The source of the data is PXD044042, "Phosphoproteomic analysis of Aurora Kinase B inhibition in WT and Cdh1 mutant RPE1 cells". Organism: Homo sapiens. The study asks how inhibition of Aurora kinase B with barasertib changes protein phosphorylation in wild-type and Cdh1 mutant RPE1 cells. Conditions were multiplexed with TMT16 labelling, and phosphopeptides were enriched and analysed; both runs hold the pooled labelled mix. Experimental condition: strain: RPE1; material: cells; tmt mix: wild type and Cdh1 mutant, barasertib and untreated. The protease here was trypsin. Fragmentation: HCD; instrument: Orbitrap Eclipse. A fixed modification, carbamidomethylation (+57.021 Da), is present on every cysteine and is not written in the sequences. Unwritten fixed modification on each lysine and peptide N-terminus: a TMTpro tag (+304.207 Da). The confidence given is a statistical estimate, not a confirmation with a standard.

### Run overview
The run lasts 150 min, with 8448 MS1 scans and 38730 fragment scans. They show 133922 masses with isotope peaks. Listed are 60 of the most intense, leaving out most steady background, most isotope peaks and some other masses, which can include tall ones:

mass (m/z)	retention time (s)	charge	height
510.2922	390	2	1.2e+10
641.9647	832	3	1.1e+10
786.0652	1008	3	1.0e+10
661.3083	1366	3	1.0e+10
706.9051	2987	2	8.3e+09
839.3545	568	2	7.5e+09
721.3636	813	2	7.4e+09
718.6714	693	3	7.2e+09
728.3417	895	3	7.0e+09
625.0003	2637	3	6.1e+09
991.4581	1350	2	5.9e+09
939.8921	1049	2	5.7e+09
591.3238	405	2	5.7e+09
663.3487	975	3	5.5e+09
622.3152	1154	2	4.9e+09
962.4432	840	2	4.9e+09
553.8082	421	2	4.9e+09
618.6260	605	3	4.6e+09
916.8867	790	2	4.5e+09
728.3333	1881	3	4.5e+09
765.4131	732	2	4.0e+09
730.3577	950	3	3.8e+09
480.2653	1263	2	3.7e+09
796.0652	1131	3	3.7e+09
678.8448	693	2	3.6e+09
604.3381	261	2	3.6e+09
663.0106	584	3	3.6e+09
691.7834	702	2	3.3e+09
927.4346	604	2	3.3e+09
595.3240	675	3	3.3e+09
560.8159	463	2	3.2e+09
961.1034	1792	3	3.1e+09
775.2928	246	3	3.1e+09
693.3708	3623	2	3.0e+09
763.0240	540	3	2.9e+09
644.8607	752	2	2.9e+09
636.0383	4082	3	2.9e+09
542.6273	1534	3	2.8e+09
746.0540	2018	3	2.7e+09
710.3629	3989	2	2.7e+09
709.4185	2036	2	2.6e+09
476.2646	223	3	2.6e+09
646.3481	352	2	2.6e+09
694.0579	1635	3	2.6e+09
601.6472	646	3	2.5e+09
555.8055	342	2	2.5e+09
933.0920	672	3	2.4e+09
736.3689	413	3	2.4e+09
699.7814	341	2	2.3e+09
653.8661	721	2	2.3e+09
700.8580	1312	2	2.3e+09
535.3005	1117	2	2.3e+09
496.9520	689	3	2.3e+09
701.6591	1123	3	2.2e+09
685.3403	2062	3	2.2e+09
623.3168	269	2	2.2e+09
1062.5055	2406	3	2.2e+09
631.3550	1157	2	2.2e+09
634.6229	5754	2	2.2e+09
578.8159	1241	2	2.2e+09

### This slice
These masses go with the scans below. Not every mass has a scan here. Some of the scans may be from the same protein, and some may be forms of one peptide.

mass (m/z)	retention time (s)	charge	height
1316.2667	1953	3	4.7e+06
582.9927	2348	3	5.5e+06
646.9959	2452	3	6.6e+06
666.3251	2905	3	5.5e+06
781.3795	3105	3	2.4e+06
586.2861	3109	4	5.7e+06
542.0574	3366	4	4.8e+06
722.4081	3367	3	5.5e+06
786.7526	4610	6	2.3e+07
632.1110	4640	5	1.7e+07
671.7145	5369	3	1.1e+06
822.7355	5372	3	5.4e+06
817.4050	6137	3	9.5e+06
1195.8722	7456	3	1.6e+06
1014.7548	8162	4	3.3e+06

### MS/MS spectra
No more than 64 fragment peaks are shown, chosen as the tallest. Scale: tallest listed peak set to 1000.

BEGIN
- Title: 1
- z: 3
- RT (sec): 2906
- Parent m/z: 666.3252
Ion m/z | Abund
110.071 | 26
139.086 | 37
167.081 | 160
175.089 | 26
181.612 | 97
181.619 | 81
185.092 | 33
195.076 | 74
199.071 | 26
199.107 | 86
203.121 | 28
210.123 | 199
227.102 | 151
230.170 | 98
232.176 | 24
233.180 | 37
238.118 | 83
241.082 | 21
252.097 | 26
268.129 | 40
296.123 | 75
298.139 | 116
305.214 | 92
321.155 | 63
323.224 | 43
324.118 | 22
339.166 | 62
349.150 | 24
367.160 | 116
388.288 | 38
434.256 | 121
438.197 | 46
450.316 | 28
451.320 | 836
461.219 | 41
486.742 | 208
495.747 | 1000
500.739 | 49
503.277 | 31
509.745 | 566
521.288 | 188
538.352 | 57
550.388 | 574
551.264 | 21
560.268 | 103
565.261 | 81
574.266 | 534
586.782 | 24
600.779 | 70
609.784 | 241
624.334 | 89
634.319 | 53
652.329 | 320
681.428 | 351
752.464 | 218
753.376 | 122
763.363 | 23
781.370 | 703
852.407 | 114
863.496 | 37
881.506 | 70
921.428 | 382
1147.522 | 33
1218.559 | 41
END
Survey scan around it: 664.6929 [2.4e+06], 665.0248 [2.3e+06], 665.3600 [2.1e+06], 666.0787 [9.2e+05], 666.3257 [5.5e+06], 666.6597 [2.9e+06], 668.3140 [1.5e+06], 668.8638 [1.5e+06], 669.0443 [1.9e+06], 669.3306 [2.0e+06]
Explained peaks: {"y1 +K": 451.320, "y2 +V": 550.388, "y3 +M": 681.428, "y4 +A": 752.464, "y5 +E": 881.506, "b1 +E": 434.256, "b2 +S": 521.288, "b3 +M": 652.329, "b4 +E": 781.370, "b5 +A": 852.407, "y5-H2O": 863.496, "b2-H2O": 503.277, "b3-H2O": 634.319, "b4-H2O": 763.363, "b6-H3PO4": 921.428, "b8-H3PO4": 1147.522, "b9-H3PO4": 1218.559, "a3": 624.334, "a4": 753.376, "int(PE-CO)": 199.107, "int(PE)": 227.102, "int(PEA)": 298.139, "cleaved tag": 305.214}
Suggested sequence: ESMEAS[Phospho]PEAMVK
Confidence: firm

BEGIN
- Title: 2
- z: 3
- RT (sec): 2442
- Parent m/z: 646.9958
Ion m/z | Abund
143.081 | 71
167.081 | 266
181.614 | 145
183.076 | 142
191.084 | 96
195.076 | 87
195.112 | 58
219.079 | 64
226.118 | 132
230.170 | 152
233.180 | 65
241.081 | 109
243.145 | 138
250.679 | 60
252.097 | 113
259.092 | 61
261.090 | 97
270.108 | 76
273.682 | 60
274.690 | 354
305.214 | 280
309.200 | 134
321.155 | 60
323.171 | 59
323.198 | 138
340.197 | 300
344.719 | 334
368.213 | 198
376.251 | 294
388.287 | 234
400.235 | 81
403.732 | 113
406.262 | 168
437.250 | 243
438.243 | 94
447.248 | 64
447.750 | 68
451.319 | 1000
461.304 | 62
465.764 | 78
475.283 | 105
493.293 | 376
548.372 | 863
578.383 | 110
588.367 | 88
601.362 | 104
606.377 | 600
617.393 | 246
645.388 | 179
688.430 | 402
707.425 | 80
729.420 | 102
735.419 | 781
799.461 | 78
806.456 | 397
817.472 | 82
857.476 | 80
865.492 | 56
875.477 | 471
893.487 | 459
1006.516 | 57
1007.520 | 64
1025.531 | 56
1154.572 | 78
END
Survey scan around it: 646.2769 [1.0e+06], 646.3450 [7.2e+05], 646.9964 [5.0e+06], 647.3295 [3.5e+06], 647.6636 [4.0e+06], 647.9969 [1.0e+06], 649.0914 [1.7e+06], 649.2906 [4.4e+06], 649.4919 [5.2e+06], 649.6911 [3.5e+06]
Explained peaks: {"y1 +K": 451.319, "y2 +P": 548.372, "y2(2+)": 274.690, "b1 +T": 406.262, "b2 +S": 493.293, "b3 +L": 606.377, "b4 +E": 735.419, "b5 +A": 806.456, "b6 +S": 893.487, "y3-H3PO4": 617.393, "y3-H3PO4(2+)": 309.200, "y4-H3PO4": 688.430, "y4-H3PO4(2+)": 344.719, "y5-H3PO4": 817.472, "b2-H2O": 475.283, "b3-H2O": 588.367, "b6-H2O": 875.477, "b7-H2O": 1006.516, "a3": 578.383, "a4": 707.425, "a6": 865.492, "int(SM-CO)": 191.084, "int(SM)": 219.079, "int(ME)": 261.090, "cleaved tag": 305.214, "b7-H2O M+1": 1007.520}
Suggested sequence: TSLEASMEAS[Phospho]PK
Confidence: firm

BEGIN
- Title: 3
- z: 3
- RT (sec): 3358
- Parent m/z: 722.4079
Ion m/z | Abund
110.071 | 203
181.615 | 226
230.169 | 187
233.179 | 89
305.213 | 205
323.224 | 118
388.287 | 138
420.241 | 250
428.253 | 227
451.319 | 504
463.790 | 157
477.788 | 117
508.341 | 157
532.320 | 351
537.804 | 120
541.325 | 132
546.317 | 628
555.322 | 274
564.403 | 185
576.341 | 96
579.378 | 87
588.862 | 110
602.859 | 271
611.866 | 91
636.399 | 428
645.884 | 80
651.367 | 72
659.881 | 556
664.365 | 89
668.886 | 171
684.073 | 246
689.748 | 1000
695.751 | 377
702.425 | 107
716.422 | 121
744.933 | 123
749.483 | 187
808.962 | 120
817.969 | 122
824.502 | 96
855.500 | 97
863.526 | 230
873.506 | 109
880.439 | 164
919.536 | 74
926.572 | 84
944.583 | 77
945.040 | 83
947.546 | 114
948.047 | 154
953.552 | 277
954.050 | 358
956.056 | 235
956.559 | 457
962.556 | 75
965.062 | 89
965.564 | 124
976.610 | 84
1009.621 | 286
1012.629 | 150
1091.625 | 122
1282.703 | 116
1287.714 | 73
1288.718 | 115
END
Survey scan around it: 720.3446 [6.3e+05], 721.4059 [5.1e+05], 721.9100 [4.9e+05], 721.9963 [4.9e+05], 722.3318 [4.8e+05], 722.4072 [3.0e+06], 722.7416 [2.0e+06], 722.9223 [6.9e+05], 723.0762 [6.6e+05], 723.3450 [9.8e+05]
Explained peaks: {"y1 +K": 451.319, "y2 +Q": 579.378, "y3 +G": 636.399, "y4 +L": 749.483, "y5 +N": 863.526, "y6 +L": 976.610, "b1 +D": 420.241, "b2 +R": 576.341, "y12-H3PO4(2+)": 824.502, "b5-H3PO4": 855.500, "b5-H3PO4(2+)": 428.253, "b6-H3PO4(2+)": 477.788, "b7-H3PO4": 1091.625, "b7-H3PO4(2+)": 546.317, "b8-H3PO4(2+)": 602.859, "b9-H3PO4(2+)": 659.881, "b10-H3PO4(2+)": 716.422, "b11-H3PO4(2+)": 744.933, "b12-H3PO4(2+)": 808.962, "precursor-H3PO4(3+)": 689.748, "imm(H)": 110.071, "cleaved tag": 305.213}
Suggested sequence: DRPLS[Phospho]VHLNLGQK
Confidence: firm

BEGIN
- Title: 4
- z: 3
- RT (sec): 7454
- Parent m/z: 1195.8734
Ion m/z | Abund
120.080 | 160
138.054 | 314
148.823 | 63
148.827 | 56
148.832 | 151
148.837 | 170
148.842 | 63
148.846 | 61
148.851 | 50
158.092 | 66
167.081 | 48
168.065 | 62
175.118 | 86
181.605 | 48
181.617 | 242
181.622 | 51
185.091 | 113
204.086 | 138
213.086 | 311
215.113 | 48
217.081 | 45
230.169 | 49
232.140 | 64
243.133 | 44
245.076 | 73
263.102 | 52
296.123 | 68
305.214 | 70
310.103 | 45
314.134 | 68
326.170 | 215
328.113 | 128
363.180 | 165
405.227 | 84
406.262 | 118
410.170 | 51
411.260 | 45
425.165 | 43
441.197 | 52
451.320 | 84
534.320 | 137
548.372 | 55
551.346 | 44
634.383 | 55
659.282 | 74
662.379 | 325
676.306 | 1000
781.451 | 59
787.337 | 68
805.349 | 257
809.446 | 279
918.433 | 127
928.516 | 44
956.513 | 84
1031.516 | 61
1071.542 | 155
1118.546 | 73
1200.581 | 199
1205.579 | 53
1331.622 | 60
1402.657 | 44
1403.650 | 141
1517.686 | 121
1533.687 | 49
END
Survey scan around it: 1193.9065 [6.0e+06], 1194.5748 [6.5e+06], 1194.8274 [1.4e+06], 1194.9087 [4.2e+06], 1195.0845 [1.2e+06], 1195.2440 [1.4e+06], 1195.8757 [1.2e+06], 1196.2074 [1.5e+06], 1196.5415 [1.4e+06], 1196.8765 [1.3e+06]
Explained peaks: {"y1 +R": 175.118, "y2 +G": 232.140, "y3 +M": 363.180, "y6 +PSE": 676.306, "y7 +E": 805.349, "y8 +L": 918.433, "y9 +L": 1031.516, "y10 +S": 1118.546, "y11 +S": 1205.579, "b1 +T": 406.262, "b2 +Q": 534.320, "b3 +Q": 662.379, "b4 +F": 809.446, "b5 +F": 956.513, "b6 +D": 1071.542, "b7 +E": 1200.581, "b8 +M": 1331.622, "b9 +A": 1402.657, "b10 +D": 1517.686, "y1-NH3": 158.092, "y2-NH3": 215.113, "y6-NH3": 659.282, "y7-H2O": 787.337, "y13-H3PO4": 1403.650, "a3": 634.383, "a4": 781.451, "a5": 928.516, "int(PS-H2O)": 167.081, "int(PS)": 185.091, "int(DP)": 213.086, "int(SE)": 217.081, "int(LE)": 243.133, "int(DE)": 245.076, "int(FD)": 263.102, "int(EPS-H2O)": 296.123, "int(EPS)": 314.134, "int(PDL)": 326.170, "int(DPD)": 328.113, "int(FFD)": 410.170, "int(DPDL)": 441.197, "imm(F)": 120.080, "cleaved tag": 305.214}
Suggested sequence: TQQFFDEMADPDLLEES[Phospho]SSLLEPSEMGR
Confidence: good
Runners-up: TQQFFDEMADPDLLEESS[Phospho]SLLEPSEMGR (speculative)
The doubt is over which residue is modified.

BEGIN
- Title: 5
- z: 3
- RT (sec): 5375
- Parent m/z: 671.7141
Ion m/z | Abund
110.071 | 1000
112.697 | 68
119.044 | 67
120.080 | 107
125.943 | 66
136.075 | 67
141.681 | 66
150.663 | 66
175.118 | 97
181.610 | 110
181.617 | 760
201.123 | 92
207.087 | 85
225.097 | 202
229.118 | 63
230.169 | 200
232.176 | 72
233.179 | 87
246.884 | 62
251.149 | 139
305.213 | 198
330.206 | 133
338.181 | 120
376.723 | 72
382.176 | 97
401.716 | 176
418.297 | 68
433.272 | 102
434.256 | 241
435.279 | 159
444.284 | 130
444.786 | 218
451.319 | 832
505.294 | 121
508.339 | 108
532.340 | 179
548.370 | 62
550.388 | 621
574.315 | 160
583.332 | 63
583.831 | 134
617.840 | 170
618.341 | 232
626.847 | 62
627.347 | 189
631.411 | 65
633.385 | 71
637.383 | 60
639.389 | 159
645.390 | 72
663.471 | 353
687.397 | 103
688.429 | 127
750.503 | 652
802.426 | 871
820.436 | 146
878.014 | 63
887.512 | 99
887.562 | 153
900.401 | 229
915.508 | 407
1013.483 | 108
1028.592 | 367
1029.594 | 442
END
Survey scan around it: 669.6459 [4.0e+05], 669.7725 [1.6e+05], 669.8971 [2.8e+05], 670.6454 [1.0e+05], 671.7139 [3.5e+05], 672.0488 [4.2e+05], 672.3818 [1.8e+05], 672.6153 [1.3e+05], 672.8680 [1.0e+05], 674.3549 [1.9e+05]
Explained peaks: {"y1 +K": 451.319, "y2 +V": 550.388, "y3 +I": 663.471, "y4 +S": 750.503, "y5 +H": 887.562, "y5(2+)": 444.284, "b1 +E": 434.256, "b2 +A": 505.294, "b5 +S[Phospho]ID": 900.401, "b6 +I": 1013.483, "y5-H2O(2+)": 435.279, "b3-H3PO4": 574.315, "b4-H3PO4": 687.397, "b5-H3PO4": 802.426, "b6-H3PO4": 915.508, "b7-H3PO4": 1028.592, "b8-H3PO4(2+)": 583.332, "b9-H3PO4(2+)": 626.847, "int(SI)": 201.123, "int(HS-H2O)": 207.087, "int(HS)": 225.097, "int(ID)": 229.118, "int(LH)": 251.149, "int(LHS)": 338.181, "imm(H)": 110.071, "cleaved tag": 305.213, "b7-H3PO4 M+1": 1029.594}
Suggested sequence: EAS[Phospho]IDILHSIVK
Confidence: firm

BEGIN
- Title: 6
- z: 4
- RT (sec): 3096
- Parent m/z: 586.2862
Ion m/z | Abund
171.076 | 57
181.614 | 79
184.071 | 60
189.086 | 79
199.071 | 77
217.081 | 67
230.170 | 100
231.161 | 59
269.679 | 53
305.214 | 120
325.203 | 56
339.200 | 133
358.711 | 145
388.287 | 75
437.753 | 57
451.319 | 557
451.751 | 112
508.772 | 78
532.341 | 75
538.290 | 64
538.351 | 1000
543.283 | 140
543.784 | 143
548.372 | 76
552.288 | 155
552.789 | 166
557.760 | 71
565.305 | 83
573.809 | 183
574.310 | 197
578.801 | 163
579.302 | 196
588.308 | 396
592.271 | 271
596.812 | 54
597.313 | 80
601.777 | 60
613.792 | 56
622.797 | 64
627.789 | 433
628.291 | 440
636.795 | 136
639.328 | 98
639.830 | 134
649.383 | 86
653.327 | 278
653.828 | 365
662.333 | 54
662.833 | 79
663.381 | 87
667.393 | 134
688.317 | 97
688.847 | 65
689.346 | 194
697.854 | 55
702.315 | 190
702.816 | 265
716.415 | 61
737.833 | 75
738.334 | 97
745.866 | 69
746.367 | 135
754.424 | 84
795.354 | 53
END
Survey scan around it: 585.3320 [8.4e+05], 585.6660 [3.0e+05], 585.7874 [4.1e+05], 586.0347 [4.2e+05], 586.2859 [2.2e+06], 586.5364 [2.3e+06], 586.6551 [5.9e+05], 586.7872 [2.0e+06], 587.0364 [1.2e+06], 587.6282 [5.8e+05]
Explained peaks: {"y1 +K": 451.319, "y2 +S": 538.351, "y2(2+)": 269.679, "y3 +E": 667.393, "y4 +S": 754.424, "b1(2+) +R": 231.161, "b6(2+)": 557.760, "b8(2+) +SA": 636.795, "b9(2+) +M": 702.315, "b10(2+) +A": 737.833, "y3-H2O": 649.383, "y11-H2O(2+)": 662.833, "b3-H3PO4": 716.415, "b3-H3PO4(2+)": 358.711, "b4-H3PO4(2+)": 451.751, "b6-H3PO4(2+)": 508.772, "b7-H3PO4(2+)": 552.288, "b7-H2O(2+)": 592.271, "b8-H2O(2+)": 627.789, "b9-H3PO4(2+)": 653.327, "b10-H3PO4(2+)": 688.847, "b11-H3PO4(2+)": 745.866, "int(SE-CO)": 189.086, "int(SE-H2O)": 199.071, "int(SE)": 217.081, "cleaved tag": 305.214, "b7-H3PO4(2+) M+1": 552.789, "b8-H2O(2+) M+1": 628.291, "b9-H3PO4(2+) M+1": 653.828, "b9(2+) M+1": 702.816, "b10(2+) M+1": 738.334}
Suggested sequence: RWS[Phospho]WGGSAMANSESK
Confidence: firm

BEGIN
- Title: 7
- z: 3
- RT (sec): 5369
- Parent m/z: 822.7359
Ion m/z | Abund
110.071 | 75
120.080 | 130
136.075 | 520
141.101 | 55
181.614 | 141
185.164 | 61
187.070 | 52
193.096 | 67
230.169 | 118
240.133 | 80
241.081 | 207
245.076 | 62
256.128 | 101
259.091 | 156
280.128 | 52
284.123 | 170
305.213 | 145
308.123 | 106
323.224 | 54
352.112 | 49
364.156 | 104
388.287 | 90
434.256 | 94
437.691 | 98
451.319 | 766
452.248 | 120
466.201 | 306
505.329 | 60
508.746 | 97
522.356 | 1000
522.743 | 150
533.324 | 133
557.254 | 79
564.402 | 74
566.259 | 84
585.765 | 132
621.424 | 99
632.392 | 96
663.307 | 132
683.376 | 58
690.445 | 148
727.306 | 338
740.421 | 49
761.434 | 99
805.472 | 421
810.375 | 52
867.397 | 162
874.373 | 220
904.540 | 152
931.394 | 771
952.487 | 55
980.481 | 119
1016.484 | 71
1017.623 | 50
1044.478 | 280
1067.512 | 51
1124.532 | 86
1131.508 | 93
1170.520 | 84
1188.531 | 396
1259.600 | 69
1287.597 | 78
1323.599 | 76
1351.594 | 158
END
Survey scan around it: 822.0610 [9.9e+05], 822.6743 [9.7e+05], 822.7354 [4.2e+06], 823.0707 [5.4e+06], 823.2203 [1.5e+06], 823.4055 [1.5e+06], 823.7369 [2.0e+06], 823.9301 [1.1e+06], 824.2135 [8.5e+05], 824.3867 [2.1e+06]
Explained peaks: {"y1 +K": 451.319, "y2 +A": 522.356, "y3 +V": 621.424, "b1 +M[Oxidation]": 452.248, "b3 +CD": 727.306, "b4 +F": 874.373, "b5 +G": 931.394, "b6 +I": 1044.478, "b7 +S": 1131.508, "b8 +G": 1188.531, "b9 +Y": 1351.594, "y2-NH3": 505.329, "y4-H3PO4": 690.445, "y5-H3PO4": 805.472, "y6-H3PO4": 904.540, "y7-H3PO4": 1017.623, "b3-CH4SO": 663.307, "b4-CH4SO": 810.375, "b5-CH4SO": 867.397, "b6-CH4SO": 980.481, "b7-CH4SO": 1067.512, "b8-CH4SO": 1124.532, "b8-H2O": 1170.520, "b9-CH4SO": 1287.597, "a6": 1016.484, "a9": 1323.599, "int(SGY)": 308.123, "imm(F)": 120.080, "imm(Y)": 136.075, "cleaved tag": 305.213}
Suggested sequence: M[Oxidation]CDFGISGYLVDS[Phospho]VAK
Confidence: firm

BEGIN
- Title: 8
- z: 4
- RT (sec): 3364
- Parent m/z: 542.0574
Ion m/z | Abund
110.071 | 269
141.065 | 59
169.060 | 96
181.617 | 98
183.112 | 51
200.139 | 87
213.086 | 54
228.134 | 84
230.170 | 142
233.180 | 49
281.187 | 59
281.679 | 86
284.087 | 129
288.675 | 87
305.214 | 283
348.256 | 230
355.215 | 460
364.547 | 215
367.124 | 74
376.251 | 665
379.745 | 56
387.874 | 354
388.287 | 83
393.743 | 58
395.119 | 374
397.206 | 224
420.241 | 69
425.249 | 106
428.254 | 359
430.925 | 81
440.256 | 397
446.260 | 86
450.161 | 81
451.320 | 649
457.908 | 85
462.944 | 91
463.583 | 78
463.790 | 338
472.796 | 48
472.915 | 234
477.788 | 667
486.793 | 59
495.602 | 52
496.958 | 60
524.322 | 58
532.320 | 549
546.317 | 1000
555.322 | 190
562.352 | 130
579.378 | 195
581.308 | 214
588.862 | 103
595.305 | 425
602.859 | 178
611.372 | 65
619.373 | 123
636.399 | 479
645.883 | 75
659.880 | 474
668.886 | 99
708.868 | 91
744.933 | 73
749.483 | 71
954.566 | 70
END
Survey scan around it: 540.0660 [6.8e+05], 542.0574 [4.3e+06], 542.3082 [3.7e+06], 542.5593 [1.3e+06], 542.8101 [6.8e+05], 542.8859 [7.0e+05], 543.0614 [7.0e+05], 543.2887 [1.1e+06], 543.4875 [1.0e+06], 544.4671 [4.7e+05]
Same neutral mass as scan 3, at another charge and at about the same time. The peaks in common include that scan's b1, y1, y2, y3 and y4.
Explained peaks: {"y1 +K": 451.320, "y2 +Q": 579.378, "y3 +G": 636.399, "y4 +L": 749.483, "b1 +D": 420.241, "b2(2+) +R": 288.675, "b4(2+) +PL": 393.743, "b7(2+) +S[Phospho]VH": 595.305, "b7(3+)": 397.206, "b9(2+) +LN": 708.868, "b9(3+)": 472.915, "y2-NH3": 562.352, "y2-NH3(2+)": 281.679, "y3-NH3": 619.373, "b5-H3PO4(2+)": 428.254, "b6-H3PO4": 954.566, "b6-H3PO4(2+)": 477.788, "b7-H3PO4(2+)": 546.317, "b8-H3PO4(2+)": 602.859, "b9-H3PO4(2+)": 659.880, "b11-H3PO4(2+)": 744.933, "int(LN-CO)": 200.139, "int(LN)": 228.134, "imm(H)": 110.071, "cleaved tag": 305.214}
Suggested sequence: DRPLS[Phospho]VHLNLGQK
Confidence: firm

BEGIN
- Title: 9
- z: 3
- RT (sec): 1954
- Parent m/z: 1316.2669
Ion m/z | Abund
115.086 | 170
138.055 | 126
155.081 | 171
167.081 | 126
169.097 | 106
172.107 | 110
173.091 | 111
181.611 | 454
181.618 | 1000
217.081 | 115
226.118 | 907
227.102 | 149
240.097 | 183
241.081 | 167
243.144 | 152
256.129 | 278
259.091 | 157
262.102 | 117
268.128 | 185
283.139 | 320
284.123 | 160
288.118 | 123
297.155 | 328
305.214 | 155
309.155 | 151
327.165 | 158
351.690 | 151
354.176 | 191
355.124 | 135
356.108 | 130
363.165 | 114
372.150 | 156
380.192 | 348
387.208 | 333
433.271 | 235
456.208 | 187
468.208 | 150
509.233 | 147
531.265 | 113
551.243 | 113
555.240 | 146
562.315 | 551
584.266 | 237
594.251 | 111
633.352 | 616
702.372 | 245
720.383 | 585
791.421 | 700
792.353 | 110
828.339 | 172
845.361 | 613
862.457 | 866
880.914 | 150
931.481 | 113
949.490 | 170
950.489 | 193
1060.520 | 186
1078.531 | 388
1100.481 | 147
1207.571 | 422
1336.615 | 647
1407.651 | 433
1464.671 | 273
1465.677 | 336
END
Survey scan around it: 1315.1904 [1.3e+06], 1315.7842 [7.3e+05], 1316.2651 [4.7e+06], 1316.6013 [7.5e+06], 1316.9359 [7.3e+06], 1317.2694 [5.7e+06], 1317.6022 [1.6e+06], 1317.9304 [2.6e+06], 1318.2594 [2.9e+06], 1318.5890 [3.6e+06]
Explained peaks: nothing assigned
Suggested sequence: unassigned

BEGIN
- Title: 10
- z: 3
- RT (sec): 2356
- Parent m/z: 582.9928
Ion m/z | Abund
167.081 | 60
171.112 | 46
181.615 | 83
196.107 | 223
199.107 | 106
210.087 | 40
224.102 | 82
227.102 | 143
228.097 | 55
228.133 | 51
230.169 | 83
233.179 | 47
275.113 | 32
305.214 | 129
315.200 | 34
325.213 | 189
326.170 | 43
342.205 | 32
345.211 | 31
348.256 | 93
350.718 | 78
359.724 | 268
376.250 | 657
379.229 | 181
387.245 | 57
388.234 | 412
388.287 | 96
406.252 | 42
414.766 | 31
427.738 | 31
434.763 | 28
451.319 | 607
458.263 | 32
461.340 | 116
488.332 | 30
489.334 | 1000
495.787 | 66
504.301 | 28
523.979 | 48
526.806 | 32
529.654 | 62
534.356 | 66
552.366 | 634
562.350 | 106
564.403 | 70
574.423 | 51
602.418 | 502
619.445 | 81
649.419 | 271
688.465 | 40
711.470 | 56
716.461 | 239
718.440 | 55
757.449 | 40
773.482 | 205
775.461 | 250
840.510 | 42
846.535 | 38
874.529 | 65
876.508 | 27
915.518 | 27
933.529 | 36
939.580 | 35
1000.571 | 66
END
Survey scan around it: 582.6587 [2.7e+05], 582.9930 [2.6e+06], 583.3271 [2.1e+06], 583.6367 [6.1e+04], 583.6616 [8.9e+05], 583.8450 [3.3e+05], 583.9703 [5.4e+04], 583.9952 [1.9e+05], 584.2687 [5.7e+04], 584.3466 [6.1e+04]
Explained peaks: {"y1 +K": 451.319, "y2 +T": 552.366, "y3 +P": 649.419, "y3(2+)": 325.213, "b1 +A": 376.250, "b2 +I": 489.334, "b3 +L": 602.418, "b4 +N": 716.461, "b5 +G": 773.482, "b6 +T": 874.529, "y2-H2O": 534.356, "y4-H3PO4": 718.440, "y4-H3PO4(2+)": 359.724, "y5-H3PO4": 775.461, "y5-H3PO4(2+)": 388.234, "y6-H3PO4": 876.508, "y7-H3PO4": 933.529, "b8-H3PO4": 1000.571, "a1": 348.256, "a2": 461.340, "a3": 574.423, "a4": 688.465, "a6": 846.535, "int(PT-CO)": 171.112, "int(PT)": 199.107, "int(LN)": 228.133, "cleaved tag": 305.214}
Suggested sequence: AILNGTGS[Phospho]PTK
Confidence: firm

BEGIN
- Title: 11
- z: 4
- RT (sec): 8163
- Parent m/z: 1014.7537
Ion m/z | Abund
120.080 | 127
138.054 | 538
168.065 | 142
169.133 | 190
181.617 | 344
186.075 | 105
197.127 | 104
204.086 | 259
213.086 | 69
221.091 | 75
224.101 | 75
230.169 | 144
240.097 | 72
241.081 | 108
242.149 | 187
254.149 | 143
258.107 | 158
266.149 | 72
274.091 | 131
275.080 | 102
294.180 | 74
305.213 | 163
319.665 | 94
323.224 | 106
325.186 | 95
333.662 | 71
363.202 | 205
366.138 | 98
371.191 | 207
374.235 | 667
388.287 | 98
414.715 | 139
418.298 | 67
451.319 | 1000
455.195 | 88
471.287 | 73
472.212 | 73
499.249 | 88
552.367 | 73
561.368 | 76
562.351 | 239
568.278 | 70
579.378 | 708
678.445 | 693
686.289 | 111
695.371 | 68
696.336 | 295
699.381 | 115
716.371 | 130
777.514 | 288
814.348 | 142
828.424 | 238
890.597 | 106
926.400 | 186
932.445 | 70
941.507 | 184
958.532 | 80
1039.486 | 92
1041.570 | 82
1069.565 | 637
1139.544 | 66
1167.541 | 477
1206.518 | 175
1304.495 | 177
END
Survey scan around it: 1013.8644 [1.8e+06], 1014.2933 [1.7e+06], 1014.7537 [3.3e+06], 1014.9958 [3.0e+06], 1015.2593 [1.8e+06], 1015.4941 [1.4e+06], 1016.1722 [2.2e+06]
Explained peaks: {"y1 +K": 451.319, "y2 +Q": 579.378, "y3 +V": 678.445, "y4 +V": 777.514, "y5 +L": 890.597, "b1 +S[Phospho]": 472.212, "b5": 926.400, "b6 +L": 1039.486, "b7 +Q": 1167.541, "y2-H2O": 561.368, "y2-NH3": 562.351, "b2-H3PO4": 471.287, "b4-H3PO4": 699.381, "b5-H3PO4": 828.424, "b6-H3PO4": 941.507, "b7-H3PO4": 1069.565, "a7": 1139.544, "int(PV-CO)": 169.133, "int(PV)": 197.127, "int(QE-H2O)": 240.097, "int(LQ)": 242.149, "int(PVG)": 254.149, "int(QE)": 258.107, "int(CN)": 275.080, "int(PPV)": 294.180, "int(PVGA)": 325.186, "int(ELQ)": 371.191, "int(PPME)": 455.195, "int(PPMEL)": 568.278, "int(PPVS[Phospho]PQ)": 686.289, "int(PPMELQ)": 696.336, "cleaved tag": 305.213}
Suggested sequence: S[Phospho]PPMELQPPVS[Phospho]PQQSECNPVGALQELVVQK via the M+1 peak
Confidence: fair
Runners-up: S[Phospho]PPMELQPPVSPQQS[Phospho]ECNPVGALQELVVQK via the M+1 peak (speculative)
The doubt is over which residue is modified.

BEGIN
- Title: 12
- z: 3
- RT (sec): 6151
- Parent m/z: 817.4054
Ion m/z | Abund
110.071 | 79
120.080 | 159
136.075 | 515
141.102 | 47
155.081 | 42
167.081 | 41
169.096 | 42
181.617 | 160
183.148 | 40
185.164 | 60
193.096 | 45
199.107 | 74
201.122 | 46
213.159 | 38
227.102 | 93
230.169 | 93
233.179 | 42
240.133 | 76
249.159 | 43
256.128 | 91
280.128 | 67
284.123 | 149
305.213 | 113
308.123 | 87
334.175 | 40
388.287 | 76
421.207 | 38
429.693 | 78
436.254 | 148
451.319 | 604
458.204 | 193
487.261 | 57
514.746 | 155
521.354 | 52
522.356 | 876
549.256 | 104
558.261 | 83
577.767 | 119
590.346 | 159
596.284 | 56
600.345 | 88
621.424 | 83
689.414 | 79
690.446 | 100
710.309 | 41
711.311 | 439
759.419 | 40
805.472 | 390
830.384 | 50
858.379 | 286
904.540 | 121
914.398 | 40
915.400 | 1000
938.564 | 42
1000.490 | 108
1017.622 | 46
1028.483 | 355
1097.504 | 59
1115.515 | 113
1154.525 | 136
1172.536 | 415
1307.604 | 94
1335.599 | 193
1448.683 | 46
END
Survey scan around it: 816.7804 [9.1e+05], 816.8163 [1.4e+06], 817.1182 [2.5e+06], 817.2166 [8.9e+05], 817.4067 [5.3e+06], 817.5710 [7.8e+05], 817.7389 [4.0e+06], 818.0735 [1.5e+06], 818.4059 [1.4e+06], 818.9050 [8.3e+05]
Compared with scan 7, this peptide measures about 15.99 Da lighter. Shared peaks include scan 7's y1, y2 and y3. Shifted by that mass: scan 7's b1 to 436.254, b3 to 711.311, b4 to 858.379, b5 to 915.400, b6 to 1028.483.
Explained peaks: {"y1 +K": 451.319, "y2 +A": 522.356, "y3 +V": 621.424, "b1 +M": 436.254, "b2 +C": 596.284, "b3 +D": 711.311, "b4 +F": 858.379, "b5 +G": 915.400, "b6 +I": 1028.483, "b7 +S": 1115.515, "b8 +G": 1172.536, "b9 +Y": 1335.599, "b10 +L": 1448.683, "y4-H3PO4": 690.446, "y5-H3PO4": 805.472, "y6-H3PO4": 904.540, "y7-H3PO4": 1017.622, "b7-H2O": 1097.504, "b8-H2O": 1154.525, "a4": 830.384, "a6": 1000.490, "a9": 1307.604, "int(LV-CO)": 185.164, "int(IS)": 201.122, "int(LV)": 213.159, "int(SGY)": 308.123, "int(GYL)": 334.175, "int(ISGY)": 421.207, "imm(F)": 120.080, "imm(Y)": 136.075, "cleaved tag": 305.213}
Suggested sequence: MCDFGISGYLVDS[Phospho]VAK
Confidence: firm
Probable co-eluting peptide: GIDVQQVSLVINYDLPTNR [z=3] - y4 487.261, b3 590.346, y5 600.345, b4 689.414

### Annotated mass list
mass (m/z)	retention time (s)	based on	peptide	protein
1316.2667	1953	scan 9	not assigned	-
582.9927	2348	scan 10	AILNGTGS[Phospho]PTK	MAP7D3
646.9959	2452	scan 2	TSLEASMEAS[Phospho]PK	MAP7D3
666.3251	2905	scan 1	ESMEAS[Phospho]PEAMVK	MAP7D3
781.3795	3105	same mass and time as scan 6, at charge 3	RWS[Phospho]WGGSAMANSESK	MAP7D3
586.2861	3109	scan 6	RWS[Phospho]WGGSAMANSESK	MAP7D3
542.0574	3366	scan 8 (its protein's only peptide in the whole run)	DRPLS[Phospho]VHLNLGQK	PTPRB (rests on one peptide)
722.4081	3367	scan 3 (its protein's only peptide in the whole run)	DRPLS[Phospho]VHLNLGQK	PTPRB (rests on one peptide)
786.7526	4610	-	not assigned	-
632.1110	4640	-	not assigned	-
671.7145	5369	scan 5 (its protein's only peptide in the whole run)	EAS[Phospho]IDILHSIVK	PSMD11 (rests on one peptide)
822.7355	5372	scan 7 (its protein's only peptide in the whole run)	M[Oxidation]CDFGISGYLVDS[Phospho]VAK	MAP2K6 (or a close relative) (rests on one peptide)
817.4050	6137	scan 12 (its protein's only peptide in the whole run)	MCDFGISGYLVDS[Phospho]VAK	MAP2K6 (or a close relative) (rests on one peptide)
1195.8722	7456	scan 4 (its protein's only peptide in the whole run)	TQQFFDEMADPDLLEES[Phospho]SSLLEPSEMGR (site uncertain)	ATP6V0A1 (rests on one peptide)
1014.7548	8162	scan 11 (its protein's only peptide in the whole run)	S[Phospho]PPMELQPPVS[Phospho]PQQSECNPVGALQELVVQK via the M+1 peak (site uncertain)	TARBP2 (rests on one peptide)

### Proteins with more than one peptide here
- Scans 1, 2, 6 and 10: 4 peptides of MAP7 domain-containing protein 3 (MAP7D3, Q8IWC1). These scans cover residues 163-177, 436-447, 452-463 and 763-773 of its 876 residues.